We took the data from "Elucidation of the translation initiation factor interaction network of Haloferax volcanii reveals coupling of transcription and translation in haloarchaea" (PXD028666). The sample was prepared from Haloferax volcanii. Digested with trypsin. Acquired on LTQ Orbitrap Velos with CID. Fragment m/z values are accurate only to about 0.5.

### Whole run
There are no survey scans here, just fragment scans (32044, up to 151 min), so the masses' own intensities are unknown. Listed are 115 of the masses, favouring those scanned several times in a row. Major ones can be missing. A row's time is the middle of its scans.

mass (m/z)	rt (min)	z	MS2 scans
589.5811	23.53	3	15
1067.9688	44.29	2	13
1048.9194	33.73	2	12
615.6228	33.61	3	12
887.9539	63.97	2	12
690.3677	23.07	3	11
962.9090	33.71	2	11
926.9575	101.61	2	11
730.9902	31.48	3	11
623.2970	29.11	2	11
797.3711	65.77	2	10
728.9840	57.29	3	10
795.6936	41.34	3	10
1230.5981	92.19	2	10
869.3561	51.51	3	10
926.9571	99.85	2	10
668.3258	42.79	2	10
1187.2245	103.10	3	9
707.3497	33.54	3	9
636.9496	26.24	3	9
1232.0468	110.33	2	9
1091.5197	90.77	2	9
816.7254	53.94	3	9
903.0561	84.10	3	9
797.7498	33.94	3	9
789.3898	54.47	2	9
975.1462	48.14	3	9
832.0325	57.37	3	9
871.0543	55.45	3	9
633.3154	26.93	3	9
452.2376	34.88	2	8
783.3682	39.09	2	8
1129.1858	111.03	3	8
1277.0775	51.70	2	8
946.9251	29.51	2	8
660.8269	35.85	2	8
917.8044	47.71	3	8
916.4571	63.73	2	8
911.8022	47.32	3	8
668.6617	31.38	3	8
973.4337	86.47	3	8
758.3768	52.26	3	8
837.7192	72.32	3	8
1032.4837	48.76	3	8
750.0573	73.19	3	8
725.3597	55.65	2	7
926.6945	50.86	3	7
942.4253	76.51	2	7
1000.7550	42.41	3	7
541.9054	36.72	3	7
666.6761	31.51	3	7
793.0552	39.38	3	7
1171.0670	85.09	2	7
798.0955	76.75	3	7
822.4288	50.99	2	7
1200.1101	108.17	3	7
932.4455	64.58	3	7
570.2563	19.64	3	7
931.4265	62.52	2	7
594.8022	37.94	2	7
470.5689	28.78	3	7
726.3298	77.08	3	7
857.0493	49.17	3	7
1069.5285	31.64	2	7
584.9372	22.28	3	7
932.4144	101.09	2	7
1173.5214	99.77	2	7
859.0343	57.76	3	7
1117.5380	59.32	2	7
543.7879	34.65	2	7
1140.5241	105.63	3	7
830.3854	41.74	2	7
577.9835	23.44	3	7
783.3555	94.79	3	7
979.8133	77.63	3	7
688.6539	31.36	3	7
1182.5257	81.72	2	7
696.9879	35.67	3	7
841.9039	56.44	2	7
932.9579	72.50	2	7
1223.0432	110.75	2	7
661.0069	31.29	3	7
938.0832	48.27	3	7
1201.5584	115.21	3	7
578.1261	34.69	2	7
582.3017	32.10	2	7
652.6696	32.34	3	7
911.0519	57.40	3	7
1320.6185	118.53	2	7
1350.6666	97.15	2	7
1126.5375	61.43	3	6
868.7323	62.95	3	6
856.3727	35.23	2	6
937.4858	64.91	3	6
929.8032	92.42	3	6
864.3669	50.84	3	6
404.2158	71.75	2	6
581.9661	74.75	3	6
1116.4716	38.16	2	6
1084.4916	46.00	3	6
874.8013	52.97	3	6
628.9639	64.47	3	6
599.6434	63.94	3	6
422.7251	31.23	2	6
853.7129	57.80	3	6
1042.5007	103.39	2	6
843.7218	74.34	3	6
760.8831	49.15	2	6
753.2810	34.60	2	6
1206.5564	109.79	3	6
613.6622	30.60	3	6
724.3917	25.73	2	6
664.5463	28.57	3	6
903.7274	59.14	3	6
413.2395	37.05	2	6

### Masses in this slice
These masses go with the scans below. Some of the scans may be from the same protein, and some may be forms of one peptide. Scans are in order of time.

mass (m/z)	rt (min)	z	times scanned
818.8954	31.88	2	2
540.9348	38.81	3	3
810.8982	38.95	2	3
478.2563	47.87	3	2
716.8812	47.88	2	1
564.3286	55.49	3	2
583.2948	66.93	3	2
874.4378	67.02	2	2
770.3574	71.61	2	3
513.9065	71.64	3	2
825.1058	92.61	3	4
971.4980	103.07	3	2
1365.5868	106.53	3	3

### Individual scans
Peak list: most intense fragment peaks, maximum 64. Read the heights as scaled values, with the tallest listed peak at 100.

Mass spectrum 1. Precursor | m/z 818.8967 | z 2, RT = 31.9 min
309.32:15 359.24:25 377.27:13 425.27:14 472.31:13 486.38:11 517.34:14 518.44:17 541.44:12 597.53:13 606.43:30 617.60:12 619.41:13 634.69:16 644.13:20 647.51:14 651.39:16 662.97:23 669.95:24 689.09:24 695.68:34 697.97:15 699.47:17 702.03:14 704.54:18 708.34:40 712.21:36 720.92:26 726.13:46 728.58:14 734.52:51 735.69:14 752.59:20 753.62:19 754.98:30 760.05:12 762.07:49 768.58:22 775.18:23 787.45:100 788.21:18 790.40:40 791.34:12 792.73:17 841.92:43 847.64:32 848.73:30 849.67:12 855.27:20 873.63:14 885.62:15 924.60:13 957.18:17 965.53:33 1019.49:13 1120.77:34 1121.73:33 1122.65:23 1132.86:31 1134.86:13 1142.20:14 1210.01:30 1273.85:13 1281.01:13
Peptide call: M(+15.99)AQGLSADIKTKQDD - 99%
Source protein: Aldehyde dehydrogenase family protein (FQA18_03455, A0A558GDX4)
Matched peaks:
734.52  y6
790.40  b8
1120.77  y10
847.64  y7
1132.86  b11
606.43  y5
359.24  y3-H2O
885.62  b9-H2O
517.34  b5
735.69  y6 isotope
377.27  y3
1273.85  y12-NH3
791.34  b8 isotope
617.60  y11 2+

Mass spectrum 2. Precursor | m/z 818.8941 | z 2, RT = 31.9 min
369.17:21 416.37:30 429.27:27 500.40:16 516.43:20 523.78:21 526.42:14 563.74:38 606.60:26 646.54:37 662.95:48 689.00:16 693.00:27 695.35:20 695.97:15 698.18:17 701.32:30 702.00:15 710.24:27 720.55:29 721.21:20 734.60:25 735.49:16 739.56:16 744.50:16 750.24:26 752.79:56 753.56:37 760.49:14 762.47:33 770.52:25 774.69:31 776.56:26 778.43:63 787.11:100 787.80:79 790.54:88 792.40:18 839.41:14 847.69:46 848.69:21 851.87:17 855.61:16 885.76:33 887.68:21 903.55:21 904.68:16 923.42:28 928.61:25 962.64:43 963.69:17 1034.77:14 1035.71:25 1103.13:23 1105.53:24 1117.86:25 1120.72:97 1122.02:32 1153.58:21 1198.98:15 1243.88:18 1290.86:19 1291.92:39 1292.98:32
Same precursor as scan 1 and at about the same time. The peaks in common include scan 1's b8, y5, y6, y7 and y10.
Peptide call: M(+15.99)AQGLSADIKTKQDD - 99%
Source protein: Aldehyde dehydrogenase family protein (FQA18_03455, A0A558GDX4)
Matched peaks:
1120.72  y10
790.54  b8
752.79  b14 2+
847.69  y7
962.64  y8
710.24  y13 2+
606.60  y5
734.60  y6
903.55  b9
848.69  y7 isotope
1290.86  y12
1243.88  b12-NH3
963.69  y8 isotope
500.40  b5-NH3

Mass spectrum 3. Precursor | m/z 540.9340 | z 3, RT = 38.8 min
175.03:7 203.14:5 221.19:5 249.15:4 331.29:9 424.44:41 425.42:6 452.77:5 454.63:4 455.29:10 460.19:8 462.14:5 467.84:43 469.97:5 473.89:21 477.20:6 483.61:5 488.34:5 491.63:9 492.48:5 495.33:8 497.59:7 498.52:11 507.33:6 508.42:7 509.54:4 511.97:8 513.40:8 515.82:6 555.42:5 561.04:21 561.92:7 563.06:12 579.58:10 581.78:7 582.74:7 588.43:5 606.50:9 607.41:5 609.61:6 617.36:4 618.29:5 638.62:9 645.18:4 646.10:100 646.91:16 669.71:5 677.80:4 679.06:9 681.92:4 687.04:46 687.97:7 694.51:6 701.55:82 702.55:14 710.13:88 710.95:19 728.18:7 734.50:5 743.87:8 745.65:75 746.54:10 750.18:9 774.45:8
Relative to scan 2, this peptide measures about 15.99 Da lighter. Recurring here: scan 2's y5, y6 and y13 2+. Shifted by that mass: that scan's b8 to 774.45.
Peptide call: MAQGLSADIKTKQDD - 99%
Source protein: Aldehyde dehydrogenase family protein (FQA18_03455, A0A558GDX4)
Matched peaks:
646.10  y12 2+
710.13  y13 2+
745.65  y14 2+
687.04  b13 2+
424.44  y7 2+
561.04  y10 2+
473.89  y13 3+
331.29  b3
606.50  y5
774.45  b8
203.14  b2
734.50  y6
249.15  y2

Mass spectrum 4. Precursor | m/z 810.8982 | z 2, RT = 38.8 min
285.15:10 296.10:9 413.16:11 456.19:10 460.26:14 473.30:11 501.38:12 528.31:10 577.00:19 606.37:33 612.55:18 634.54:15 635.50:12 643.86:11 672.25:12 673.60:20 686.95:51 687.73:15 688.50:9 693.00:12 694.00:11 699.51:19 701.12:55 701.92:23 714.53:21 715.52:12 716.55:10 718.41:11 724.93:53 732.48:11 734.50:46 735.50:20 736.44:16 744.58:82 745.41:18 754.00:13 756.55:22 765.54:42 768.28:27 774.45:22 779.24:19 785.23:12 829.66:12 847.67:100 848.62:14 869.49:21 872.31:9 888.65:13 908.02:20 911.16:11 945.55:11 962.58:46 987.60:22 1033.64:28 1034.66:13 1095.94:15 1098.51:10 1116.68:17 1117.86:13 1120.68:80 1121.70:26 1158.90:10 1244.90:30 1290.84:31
The same neutral mass as scan 3, at another charge and at about the same time. The peaks in common include that scan's b8, b13 2+, y5 and y6.
Peptide call: MAQGLSADIKTKQDD - 99%
Source protein: Aldehyde dehydrogenase family protein (FQA18_03455, A0A558GDX4)
Matched peaks:
847.67  y7
744.58  b14 2+
1120.68  y10
701.12  y13-H2O 2+
686.95  b13 2+
734.50  y6
962.58  y8
606.37  y5
1290.84  y12
1244.90  b12
1033.64  y9
1121.70  y10 isotope
756.55  b8-H2O
987.60  a10
774.45  b8
869.49  b9-H2O
735.50  y6 isotope
1116.68  b11
848.62  y7 isotope
1034.66  y9 isotope
1117.86  b11 isotope
501.38  b5
945.55  y8-NH3

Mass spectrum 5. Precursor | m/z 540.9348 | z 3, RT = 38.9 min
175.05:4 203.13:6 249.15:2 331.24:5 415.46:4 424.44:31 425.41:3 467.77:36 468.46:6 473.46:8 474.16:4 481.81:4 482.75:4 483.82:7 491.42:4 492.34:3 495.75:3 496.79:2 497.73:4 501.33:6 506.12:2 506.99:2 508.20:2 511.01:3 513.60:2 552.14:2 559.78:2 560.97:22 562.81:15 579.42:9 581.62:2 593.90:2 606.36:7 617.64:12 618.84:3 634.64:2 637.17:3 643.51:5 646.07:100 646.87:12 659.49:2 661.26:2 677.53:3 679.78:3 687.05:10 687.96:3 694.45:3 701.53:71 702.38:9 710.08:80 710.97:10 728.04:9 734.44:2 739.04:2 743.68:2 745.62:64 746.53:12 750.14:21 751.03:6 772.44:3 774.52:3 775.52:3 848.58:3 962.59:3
The same neutral mass as scan 4, at another charge and at about the same time. Shared peaks include scan 4's b5, b8, b13 2+, y5, y6 and y8.
Peptide call: MAQGLSADIKTKQDD - 99%
Source protein: Aldehyde dehydrogenase family protein (FQA18_03455, A0A558GDX4)
Matched peaks:
646.07  y12 2+
710.08  y13 2+
745.62  y14 2+
424.44  y7 2+
560.97  y10 2+
617.64  y11 2+
687.05  b13 2+
606.36  y5
203.13  b2
501.33  b5
331.24  b3
175.05  a2
481.81  y8 2+
962.59  y8
774.52  b8
734.44  y6
249.15  y2
659.49  b7

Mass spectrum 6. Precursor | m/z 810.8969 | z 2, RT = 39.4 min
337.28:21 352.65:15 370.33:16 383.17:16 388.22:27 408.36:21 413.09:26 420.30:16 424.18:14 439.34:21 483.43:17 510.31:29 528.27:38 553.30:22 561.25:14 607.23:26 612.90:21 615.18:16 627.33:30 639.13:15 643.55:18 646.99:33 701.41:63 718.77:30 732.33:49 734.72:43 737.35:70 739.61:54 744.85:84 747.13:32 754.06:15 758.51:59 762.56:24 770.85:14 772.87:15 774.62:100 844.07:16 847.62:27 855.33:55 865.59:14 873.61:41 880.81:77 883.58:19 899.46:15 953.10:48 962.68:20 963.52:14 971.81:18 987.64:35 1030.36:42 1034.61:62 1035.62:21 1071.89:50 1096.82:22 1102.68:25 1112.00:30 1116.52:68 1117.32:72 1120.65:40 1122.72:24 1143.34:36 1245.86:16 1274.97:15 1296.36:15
The same neutral mass as scan 3, at another charge. Shared peaks include that scan's b8, y6 and y10 2+.
Peptide call: MAQGLSADIKTKQDD - 90%
Source protein: Aldehyde dehydrogenase family protein (FQA18_03455, A0A558GDX4)
Matched peaks:
774.62  b8
734.72  y6
1120.65  y10
847.62  y7
388.22  b4
1102.68  y10-H2O
962.68  y8
483.43  b5-H2O
370.33  b4-H2O
963.52  y8 isotope
561.25  y10 2+

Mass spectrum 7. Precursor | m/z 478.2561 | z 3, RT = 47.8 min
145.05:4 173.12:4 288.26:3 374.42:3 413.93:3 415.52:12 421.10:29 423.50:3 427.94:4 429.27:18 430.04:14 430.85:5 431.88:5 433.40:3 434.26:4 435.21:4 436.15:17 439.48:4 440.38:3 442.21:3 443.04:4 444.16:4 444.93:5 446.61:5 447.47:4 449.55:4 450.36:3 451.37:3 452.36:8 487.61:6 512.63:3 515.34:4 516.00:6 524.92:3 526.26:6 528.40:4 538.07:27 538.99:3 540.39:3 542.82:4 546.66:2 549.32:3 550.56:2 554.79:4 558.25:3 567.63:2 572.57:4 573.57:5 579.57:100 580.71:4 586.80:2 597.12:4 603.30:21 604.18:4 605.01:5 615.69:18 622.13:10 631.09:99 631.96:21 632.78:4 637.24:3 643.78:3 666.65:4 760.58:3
Peptide call: TAWTLNNSKEIR - 99%
Source protein: Aldehyde dehydrogenase family protein (FQA18_03455, A0A558GDX4)
Matched peaks:
631.09  y10 2+
421.10  y10 3+
538.07  y9 2+
436.15  b8-H2O 2+ or b8-NH3 2+
622.13  y10-H2O 2+
173.12  b2
288.26  y2

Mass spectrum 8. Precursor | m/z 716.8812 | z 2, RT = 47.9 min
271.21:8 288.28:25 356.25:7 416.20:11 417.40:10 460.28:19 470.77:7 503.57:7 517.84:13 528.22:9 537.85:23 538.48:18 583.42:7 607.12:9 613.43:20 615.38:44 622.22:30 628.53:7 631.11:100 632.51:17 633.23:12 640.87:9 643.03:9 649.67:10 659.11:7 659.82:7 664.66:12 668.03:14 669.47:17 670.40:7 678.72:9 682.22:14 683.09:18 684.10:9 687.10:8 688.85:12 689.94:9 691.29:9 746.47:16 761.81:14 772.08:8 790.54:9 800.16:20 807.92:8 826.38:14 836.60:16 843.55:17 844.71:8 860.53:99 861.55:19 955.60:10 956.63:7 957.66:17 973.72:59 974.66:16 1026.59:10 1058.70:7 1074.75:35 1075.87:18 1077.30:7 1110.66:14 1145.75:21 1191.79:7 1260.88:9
The same neutral mass as scan 7, at another charge and at about the same time. Shared peaks include that scan's y2, y9 2+ and y10 2+.
Peptide call: TAWTLNNSKEIR - 99%
Source protein: Aldehyde dehydrogenase family protein (FQA18_03455, A0A558GDX4)
Matched peaks:
631.11  y10 2+
860.53  y7
973.72  y8
615.38  y5-NH3
1074.75  y9
622.22  y10-H2O 2+
288.28  y2
537.85  y9 2+
1145.75  b10
861.55  y7 isotope
460.28  b4
1075.87  y9 isotope
632.51  y5
669.47  b6-H2O
843.55  y7-NH3
746.47  y6
974.66  y8 isotope
955.60  y8-H2O
1260.88  y10
844.71  y7-NH3 isotope

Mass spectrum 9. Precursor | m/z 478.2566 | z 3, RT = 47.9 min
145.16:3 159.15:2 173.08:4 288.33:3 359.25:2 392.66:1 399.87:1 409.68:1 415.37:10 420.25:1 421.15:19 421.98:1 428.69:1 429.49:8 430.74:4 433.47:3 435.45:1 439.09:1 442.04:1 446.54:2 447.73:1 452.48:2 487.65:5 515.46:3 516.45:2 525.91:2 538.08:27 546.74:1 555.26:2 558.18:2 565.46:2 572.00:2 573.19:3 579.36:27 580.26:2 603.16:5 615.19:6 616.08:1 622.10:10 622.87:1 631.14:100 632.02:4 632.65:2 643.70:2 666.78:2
Same neutral mass as scan 8, in a different charge state and at about the same time. Shared peaks include scan 8's y2, y9 2+ and y10 2+.
Peptide call: TAWTLNNSKEIR - 99%
Source protein: Aldehyde dehydrogenase family protein (FQA18_03455, A0A558GDX4)
Matched peaks:
631.14  y10 2+
538.08  y9 2+
421.15  y10 3+
622.10  y10-H2O 2+
415.37  y10-NH3 3+ or y10-H2O 3+
173.08  b2
430.74  y7 2+
288.33  y2
359.25  b3

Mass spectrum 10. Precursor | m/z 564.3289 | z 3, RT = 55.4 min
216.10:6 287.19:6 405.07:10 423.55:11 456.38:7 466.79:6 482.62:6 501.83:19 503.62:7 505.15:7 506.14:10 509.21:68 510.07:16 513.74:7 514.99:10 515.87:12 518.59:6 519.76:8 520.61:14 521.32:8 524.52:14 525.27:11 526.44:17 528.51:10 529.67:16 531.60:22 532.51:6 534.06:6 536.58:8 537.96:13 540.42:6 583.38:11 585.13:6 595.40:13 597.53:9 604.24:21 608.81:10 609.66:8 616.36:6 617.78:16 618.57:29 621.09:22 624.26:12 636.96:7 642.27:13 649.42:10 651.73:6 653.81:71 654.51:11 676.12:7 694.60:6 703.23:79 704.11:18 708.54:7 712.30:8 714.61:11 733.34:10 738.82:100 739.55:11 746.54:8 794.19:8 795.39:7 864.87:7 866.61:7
Peptide call: NTAVVQNHLLQGLKR - 99%
Source protein: Uncharacterized protein (JK351_17545, A0A8T5C4C9)
Matched peaks:
738.82  y13 2+
703.23  y12 2+
653.81  y11 2+
604.24  y10 2+
583.38  y5-H2O
714.61  y6
456.38  y4-NH3
216.10  b2
287.19  b3

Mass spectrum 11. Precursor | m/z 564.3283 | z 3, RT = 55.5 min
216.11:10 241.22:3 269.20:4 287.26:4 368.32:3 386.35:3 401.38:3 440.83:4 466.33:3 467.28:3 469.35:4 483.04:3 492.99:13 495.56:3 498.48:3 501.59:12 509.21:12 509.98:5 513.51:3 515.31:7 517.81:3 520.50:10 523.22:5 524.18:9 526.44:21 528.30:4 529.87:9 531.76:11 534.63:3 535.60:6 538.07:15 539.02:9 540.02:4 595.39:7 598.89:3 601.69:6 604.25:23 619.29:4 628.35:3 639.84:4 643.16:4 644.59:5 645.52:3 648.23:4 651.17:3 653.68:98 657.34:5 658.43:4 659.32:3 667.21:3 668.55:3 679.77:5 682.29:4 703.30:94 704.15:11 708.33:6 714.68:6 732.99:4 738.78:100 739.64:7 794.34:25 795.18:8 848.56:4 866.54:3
Same precursor as scan 10 and at about the same time. The peaks in common include that scan's b2, b3, y6, y10 2+, y11 2+, y12 2+ and y13 2+.
Peptide call: NTAVVQNHLLQGLKR - 99%
Source protein: Uncharacterized protein (JK351_17545, A0A8T5C4C9)
Matched peaks:
738.78  y13 2+
653.68  y11 2+
703.30  y12 2+
604.25  y10 2+
492.99  y13 3+
216.11  b2
714.68  y6
287.26  b3
483.04  y8 2+
386.35  b4

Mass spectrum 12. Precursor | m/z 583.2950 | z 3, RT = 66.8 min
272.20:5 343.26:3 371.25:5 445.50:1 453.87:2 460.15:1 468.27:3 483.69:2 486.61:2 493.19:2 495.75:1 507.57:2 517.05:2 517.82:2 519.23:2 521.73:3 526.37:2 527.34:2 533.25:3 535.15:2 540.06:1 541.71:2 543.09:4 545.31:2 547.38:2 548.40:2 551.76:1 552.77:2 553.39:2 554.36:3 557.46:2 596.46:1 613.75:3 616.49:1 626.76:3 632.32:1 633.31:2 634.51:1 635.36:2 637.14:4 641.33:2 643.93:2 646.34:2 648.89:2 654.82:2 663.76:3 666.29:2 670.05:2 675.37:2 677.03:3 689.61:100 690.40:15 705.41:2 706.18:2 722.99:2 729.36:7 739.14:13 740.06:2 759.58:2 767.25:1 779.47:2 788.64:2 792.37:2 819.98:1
Peptide call: GDVVPSEIPAKDAYMR - 90%
Source protein: Aldehyde dehydrogenase family protein (FQA18_03455, A0A558GDX4)
Matched peaks:
689.61  y12 2+
739.14  y13 2+
272.20  b3
371.25  b4
468.27  b5

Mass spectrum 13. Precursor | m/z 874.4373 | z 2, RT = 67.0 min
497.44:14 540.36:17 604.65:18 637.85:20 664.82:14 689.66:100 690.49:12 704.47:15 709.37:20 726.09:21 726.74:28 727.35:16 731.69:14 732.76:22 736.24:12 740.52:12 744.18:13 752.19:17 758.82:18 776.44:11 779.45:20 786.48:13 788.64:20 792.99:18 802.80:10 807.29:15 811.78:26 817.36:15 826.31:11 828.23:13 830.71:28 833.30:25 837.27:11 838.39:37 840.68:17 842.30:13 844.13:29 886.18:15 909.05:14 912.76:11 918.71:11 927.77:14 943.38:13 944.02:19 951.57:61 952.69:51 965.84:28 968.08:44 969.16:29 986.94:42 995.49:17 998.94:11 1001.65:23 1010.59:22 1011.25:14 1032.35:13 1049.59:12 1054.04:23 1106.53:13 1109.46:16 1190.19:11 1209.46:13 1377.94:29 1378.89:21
Peptide call: GDVVPSEIPAKDAYMR - 90%
Source protein: Aldehyde dehydrogenase family protein (FQA18_03455, A0A558GDX4)
Matched peaks:
689.66  y12 2+
951.57  y8
1377.94  y12
965.84  b10
1378.89  y12 isotope
788.64  y14 2+
540.36  y4

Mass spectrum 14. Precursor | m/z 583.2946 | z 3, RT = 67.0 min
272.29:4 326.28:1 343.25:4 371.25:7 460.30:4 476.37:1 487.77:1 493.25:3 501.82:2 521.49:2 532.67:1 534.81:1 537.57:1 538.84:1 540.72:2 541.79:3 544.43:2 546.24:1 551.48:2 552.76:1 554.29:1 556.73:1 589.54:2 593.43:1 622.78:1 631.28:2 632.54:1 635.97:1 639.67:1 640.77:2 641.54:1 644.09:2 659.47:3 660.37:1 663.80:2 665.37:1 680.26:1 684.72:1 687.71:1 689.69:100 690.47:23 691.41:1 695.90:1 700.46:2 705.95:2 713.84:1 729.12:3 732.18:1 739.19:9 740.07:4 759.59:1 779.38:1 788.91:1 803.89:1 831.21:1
Same precursor as scan 12 and at about the same time. The peaks in common include scan 12's b3, b4, y12 2+ and y13 2+.
Peptide call: GDVVPSEIPAKDAYMR - 90%
Source protein: Aldehyde dehydrogenase family protein (FQA18_03455, A0A558GDX4)
Matched peaks:
689.69  y12 2+
739.19  y13 2+
371.25  b4
272.29  b3
460.30  y12 3+
493.25  y13 3+

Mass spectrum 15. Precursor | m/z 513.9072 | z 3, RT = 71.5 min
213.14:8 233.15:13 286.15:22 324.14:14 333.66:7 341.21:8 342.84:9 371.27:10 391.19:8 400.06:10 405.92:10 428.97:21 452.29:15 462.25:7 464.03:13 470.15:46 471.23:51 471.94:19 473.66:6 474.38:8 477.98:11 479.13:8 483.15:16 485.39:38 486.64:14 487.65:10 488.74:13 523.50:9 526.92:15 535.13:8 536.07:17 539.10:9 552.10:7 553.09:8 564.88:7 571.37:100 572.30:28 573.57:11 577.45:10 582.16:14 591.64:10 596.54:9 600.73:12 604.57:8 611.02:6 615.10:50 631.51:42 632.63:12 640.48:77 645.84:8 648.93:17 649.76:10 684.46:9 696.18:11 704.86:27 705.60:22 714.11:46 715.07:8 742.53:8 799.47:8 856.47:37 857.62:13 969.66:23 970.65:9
Peptide call: LFDHVEDLTEQHG - 99%
Source protein: Uncharacterized protein (JK351_17545, A0A8T5C4C9)
Matched peaks:
571.37  y5
640.48  y11 2+
714.11  y12 2+
470.15  y4
631.51  y11-H2O 2+
485.39  b8 2+
856.47  b7
572.30  y5 isotope
969.66  b8
428.97  b7 2+
536.07  b9 2+
526.92  b9-H2O 2+
452.29  y4-H2O
857.62  b7 isotope
600.73  b10 2+
371.27  b6 2+
970.65  b8 isotope
684.46  y6
342.84  y6 2+
799.47  y7
391.19  y7-H2O 2+
341.21  y3
213.14  y2
333.66  y6-H2O 2+

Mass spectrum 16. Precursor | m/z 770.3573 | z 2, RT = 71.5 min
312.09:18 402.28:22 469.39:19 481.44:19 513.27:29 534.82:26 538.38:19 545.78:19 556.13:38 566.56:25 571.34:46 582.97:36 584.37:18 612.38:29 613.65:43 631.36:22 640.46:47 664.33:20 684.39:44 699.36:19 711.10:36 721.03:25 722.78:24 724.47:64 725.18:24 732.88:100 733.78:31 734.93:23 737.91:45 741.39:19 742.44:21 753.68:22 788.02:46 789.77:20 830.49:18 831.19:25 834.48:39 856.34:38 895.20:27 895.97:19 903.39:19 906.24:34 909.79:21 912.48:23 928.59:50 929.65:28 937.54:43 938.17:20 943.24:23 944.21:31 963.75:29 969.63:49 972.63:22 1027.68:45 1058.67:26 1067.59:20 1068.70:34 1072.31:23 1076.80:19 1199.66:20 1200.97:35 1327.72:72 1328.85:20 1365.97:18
Same neutral mass as scan 15, in a different charge state and at about the same time. Shared peaks include scan 15's b7, b8, y5, y6 and y11 2+.
Peptide call: LFDHVEDLTEQHG - 99%
Source protein: Uncharacterized protein (JK351_17545, A0A8T5C4C9)
Matched peaks:
732.88  b12 2+
1327.72  b11
928.59  y8
969.63  b8
640.46  y11 2+
571.34  y5
1027.68  y9
684.39  y6
856.34  b7
582.97  y10 2+
513.27  b4
612.38  b5
929.65  y8 isotope
1328.85  b11 isotope
1199.66  b10
741.39  b6
584.37  a5

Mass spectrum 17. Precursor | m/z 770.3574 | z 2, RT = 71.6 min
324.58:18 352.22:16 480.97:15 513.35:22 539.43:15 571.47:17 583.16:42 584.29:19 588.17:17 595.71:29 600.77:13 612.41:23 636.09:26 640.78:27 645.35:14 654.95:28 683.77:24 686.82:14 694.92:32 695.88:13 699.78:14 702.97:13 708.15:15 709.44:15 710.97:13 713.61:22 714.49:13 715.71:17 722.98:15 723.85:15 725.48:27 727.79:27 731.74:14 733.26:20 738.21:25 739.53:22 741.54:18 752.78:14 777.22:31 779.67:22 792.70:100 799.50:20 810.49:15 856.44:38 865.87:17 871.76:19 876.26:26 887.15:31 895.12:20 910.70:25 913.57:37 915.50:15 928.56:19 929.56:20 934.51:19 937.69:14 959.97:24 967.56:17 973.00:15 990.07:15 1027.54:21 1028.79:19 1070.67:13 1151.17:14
The same precursor as scan 16 and at about the same time. The peaks in common include that scan's b4, b5, b6, b7, y5, y8, y9 and y10 2+.
Peptide call: LFDHVEDLTEQHG - 99%
Source protein: Uncharacterized protein (JK351_17545, A0A8T5C4C9)
Matched peaks:
583.16  y10 2+
856.44  b7
612.41  b5
513.35  b4
1027.54  y9
799.50  y7
928.56  y8
741.54  b6
571.47  y5
1070.67  b9

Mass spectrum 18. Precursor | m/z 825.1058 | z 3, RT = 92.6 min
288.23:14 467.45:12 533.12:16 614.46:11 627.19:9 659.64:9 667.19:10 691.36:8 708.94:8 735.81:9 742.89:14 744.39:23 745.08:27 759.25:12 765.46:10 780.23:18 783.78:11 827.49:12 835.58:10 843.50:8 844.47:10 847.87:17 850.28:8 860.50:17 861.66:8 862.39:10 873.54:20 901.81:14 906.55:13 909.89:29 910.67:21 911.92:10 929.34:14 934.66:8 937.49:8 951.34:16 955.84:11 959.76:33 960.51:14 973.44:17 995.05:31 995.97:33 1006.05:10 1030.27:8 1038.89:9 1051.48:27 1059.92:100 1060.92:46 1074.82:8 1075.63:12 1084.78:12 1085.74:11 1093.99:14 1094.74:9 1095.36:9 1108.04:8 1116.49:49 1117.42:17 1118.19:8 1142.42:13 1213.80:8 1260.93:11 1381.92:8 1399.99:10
Relative to scan 8, the neutral mass is about 1040.55 Da heavier. The peaks in common include that scan's y2, y7, y8 and y9.
Peptide call: EIIEAVTERTAWTLNNSKEIR - 99%
Source protein: Aldehyde dehydrogenase family protein (FQA18_03455, A0A558GDX4)
Matched peaks:
1059.92  y18 2+
1116.49  y19 2+
959.76  y16 2+
995.05  y17 2+
909.89  y15 2+
860.50  y7
973.44  y8
288.23  y2
1093.99  b19 2+
1084.78  b19-H2O 2+
614.46  y5-H2O
861.66  y7 isotope
1074.82  y9
1213.80  b11
691.36  b12-H2O 2+
843.50  y7-NH3

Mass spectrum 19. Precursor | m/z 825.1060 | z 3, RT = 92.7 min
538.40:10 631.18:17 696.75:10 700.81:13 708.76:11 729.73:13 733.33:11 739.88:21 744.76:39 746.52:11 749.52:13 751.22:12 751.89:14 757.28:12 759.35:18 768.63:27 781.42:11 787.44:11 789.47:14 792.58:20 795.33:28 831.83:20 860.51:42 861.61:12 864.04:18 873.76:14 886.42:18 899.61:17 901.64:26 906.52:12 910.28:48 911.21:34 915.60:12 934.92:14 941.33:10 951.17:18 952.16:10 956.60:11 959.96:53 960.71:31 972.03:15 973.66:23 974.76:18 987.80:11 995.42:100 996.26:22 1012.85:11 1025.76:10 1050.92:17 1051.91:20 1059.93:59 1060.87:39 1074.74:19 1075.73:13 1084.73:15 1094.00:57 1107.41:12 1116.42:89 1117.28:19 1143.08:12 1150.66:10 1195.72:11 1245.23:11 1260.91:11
Same precursor as scan 18 and at about the same time. Shared peaks include scan 18's y7, y8, y9, y15 2+, y16 2+, y17 2+, y18 2+ and y19 2+.
Peptide call: EIIEAVTERTAWTLNNSKEIR - 99%
Source protein: Aldehyde dehydrogenase family protein (FQA18_03455, A0A558GDX4)
Matched peaks:
995.42  y17 2+
1116.42  y19 2+
1059.93  y18 2+
1094.00  b19 2+
959.96  y16 2+
910.28  y15 2+
860.51  y7
744.76  y19 3+
795.33  y13 2+
973.66  y8
1074.74  y9
974.76  y8 isotope
631.18  y10 2+
1075.73  y9 isotope
751.22  b13 2+
861.61  y7 isotope
746.52  y6
1260.91  y10

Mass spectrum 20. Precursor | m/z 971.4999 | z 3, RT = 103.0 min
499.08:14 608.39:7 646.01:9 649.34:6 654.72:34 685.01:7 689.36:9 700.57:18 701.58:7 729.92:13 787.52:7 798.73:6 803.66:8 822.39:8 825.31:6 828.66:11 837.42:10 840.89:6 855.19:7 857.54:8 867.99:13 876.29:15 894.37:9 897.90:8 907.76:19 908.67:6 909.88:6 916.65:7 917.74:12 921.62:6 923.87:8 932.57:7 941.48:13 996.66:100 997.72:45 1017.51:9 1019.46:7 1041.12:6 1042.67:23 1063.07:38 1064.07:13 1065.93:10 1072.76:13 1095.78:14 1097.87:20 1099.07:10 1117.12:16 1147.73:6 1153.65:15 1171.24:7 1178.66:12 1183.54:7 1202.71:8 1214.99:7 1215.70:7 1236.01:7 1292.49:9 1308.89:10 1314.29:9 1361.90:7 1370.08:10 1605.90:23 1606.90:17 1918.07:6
Peptide call: TIDEIRNGSIDFDEPLTPAQGQNIIR - 90%
Source protein: Uncharacterized protein (JK351_17545, A0A8T5C4C9)
Matched peaks:
996.66  y9
997.72  y9 isotope
654.72  y12 2+
1605.90  b14
1097.87  y10
907.76  y16 2+
700.57  y6
1606.90  b14 isotope
499.08  y9 2+
729.92  b13-H2O 2+
828.66  y7
1370.08  b25 2+
1292.49  y23 2+
803.66  b14 2+
1171.24  y21 2+
701.58  y6 isotope
1361.90  b12

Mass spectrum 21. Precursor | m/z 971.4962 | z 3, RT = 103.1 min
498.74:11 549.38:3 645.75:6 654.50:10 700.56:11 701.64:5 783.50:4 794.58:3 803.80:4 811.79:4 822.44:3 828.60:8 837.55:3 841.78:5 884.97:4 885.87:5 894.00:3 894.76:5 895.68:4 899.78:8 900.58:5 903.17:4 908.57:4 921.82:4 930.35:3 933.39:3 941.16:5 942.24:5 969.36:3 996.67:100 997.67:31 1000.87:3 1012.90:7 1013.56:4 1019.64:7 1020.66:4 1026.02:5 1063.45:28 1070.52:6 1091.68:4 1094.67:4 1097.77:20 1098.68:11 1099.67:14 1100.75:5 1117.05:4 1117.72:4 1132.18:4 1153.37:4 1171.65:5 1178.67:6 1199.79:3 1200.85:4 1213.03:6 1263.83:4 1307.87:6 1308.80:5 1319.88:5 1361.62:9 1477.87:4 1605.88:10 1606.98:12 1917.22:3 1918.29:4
Same precursor as scan 20 and at about the same time. Recurring here: that scan's b14, y6, y7, y9, y9 2+, y10 and y12 2+.
Peptide call: TIDEIRNGSIDFDEPLTPAQGQNIIR - 90%
Source protein: Uncharacterized protein (JK351_17545, A0A8T5C4C9)
Matched peaks:
996.67  y9
997.67  y9 isotope
1097.77  y10
1099.67  b10
1606.98  b14 isotope
498.74  y9 2+
1098.68  y10 isotope
700.56  y6
654.50  y12 2+
1605.88  b14
1361.62  b12 or b25-NH3 2+
828.60  y7
1307.87  y12
1100.75  b10 isotope
1308.80  y12 isotope
701.64  y6 isotope
908.57  b16 2+
1199.79  b22 2+

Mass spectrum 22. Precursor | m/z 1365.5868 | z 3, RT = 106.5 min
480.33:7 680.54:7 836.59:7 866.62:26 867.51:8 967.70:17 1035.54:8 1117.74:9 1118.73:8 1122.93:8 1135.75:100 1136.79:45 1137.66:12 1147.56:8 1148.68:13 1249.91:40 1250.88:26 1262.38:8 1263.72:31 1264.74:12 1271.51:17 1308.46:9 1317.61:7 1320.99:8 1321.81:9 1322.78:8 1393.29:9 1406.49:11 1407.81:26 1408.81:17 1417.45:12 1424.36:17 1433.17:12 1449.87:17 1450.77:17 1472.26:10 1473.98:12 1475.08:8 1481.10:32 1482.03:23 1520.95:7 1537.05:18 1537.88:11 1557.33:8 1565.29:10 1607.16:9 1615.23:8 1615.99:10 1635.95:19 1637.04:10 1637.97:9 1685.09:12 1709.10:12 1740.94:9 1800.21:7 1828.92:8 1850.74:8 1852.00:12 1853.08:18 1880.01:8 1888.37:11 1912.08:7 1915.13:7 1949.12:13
Peptide call: AQDEYQHYIDGEWTDGTGDETFESANPATGESLGTFR - 90%
Source protein: Aldehyde dehydrogenase family protein (FQA18_03455, A0A558GDX4)
Matched peaks:
1135.75  y11
1136.79  y11 isotope
1249.91  y12
1263.72  b10
1407.81  y14
1250.88  y12 isotope
866.62  y8
1635.95  b13
1537.05  y15
967.70  y9
1449.87  b12
1450.77  b12 isotope
1408.81  y14 isotope
1148.68  b9
1264.74  b10 isotope
1852.00  b15
1537.88  y15 isotope
1637.04  b13 isotope
1117.74  y11-H2O
1035.54  b8
1320.99  y13
1118.73  y11-H2O isotope
1615.23  b29 2+
867.51  y8 isotope
1122.93  y22 2+
680.54  y6
480.33  y4

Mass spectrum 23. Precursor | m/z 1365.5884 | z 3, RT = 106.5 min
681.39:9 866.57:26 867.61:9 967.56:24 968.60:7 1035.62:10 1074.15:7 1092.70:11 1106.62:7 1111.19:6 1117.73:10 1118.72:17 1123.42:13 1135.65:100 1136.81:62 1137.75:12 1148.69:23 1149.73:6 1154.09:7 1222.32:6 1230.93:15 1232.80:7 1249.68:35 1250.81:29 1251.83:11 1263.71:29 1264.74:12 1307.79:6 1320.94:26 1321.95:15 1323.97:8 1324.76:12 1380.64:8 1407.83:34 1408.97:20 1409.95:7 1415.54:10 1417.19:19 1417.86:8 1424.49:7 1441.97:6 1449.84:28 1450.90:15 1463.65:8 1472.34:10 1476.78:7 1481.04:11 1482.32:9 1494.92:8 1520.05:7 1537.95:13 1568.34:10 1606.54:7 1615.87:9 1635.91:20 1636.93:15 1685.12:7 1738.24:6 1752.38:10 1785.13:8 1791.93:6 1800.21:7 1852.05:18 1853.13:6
The same precursor as scan 22 and at about the same time. Shared peaks include scan 22's b13, b15, y8, y9, y11, y12, y13 and y14.
Peptide call: AQDEYQHYIDGEWTDGTGDETFESANPATGESLGTFR - 90%
Source protein: Aldehyde dehydrogenase family protein (FQA18_03455, A0A558GDX4)
Matched peaks:
1135.65  y11
1136.81  y11 isotope
1249.68  y12
1407.83  y14
1250.81  y12 isotope
1263.71  b10
1449.84  b12
866.57  y8
1320.94  y13
967.56  y9
1148.69  b9
1408.97  y14 isotope
1635.91  b13
1852.05  b15
1118.72  y11-NH3
1450.90  b12 isotope
1636.93  b13 isotope
1321.95  y13 isotope
1230.93  y24 2+
1264.74  b10 isotope
1481.04  b26 2+
1035.62  b8
1117.73  y11-H2O
867.61  y8 isotope
1323.97  y25 2+
1785.13  y17
1232.80  y12-NH3
968.60  y9 isotope
1606.54  b29-H2O 2+
1149.73  b9 isotope
1853.13  b15 isotope

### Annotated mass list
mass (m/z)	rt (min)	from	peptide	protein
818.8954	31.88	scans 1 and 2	M(+15.99)AQGLSADIKTKQDD	Aldehyde dehydrogenase family protein (A0A558GDX4)
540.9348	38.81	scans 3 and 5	MAQGLSADIKTKQDD	Aldehyde dehydrogenase family protein (A0A558GDX4)
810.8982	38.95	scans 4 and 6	MAQGLSADIKTKQDD	Aldehyde dehydrogenase family protein (A0A558GDX4)
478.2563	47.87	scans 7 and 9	TAWTLNNSKEIR	Aldehyde dehydrogenase family protein (A0A558GDX4)
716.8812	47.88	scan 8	TAWTLNNSKEIR	Aldehyde dehydrogenase family protein (A0A558GDX4)
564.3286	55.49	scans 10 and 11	NTAVVQNHLLQGLKR	Uncharacterized protein (A0A8T5C4C9)
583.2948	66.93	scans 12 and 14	GDVVPSEIPAKDAYMR	Aldehyde dehydrogenase family protein (A0A558GDX4)
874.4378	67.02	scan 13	GDVVPSEIPAKDAYMR	Aldehyde dehydrogenase family protein (A0A558GDX4)
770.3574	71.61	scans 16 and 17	LFDHVEDLTEQHG	Uncharacterized protein (A0A8T5C4C9)
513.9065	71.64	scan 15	LFDHVEDLTEQHG	Uncharacterized protein (A0A8T5C4C9)
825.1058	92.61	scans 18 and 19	EIIEAVTERTAWTLNNSKEIR	Aldehyde dehydrogenase family protein (A0A558GDX4)
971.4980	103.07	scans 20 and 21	TIDEIRNGSIDFDEPLTPAQGQNIIR	Uncharacterized protein (A0A8T5C4C9)
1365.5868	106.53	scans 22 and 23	AQDEYQHYIDGEWTDGTGDETFESANPATGESLGTFR	Aldehyde dehydrogenase family protein (A0A558GDX4)

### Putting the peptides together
- Scans 1, 2, 3, 4, 5, 6, 7, 8, 9, 12, 13, 14, 18, 19, 22 and 23: 5 peptides of Aldehyde dehydrogenase family protein (FQA18_03455, A0A558GDX4). These scans cover residues 2-38, 123-138 and 473-508 of its 508 residues.
- Scans 10, 11, 15, 16, 17, 20 and 21: 3 peptides of Uncharacterized protein (JK351_17545, A0A8T5C4C9). These scans cover residues 50-75, 251-265 and 320-332 of its 332 residues.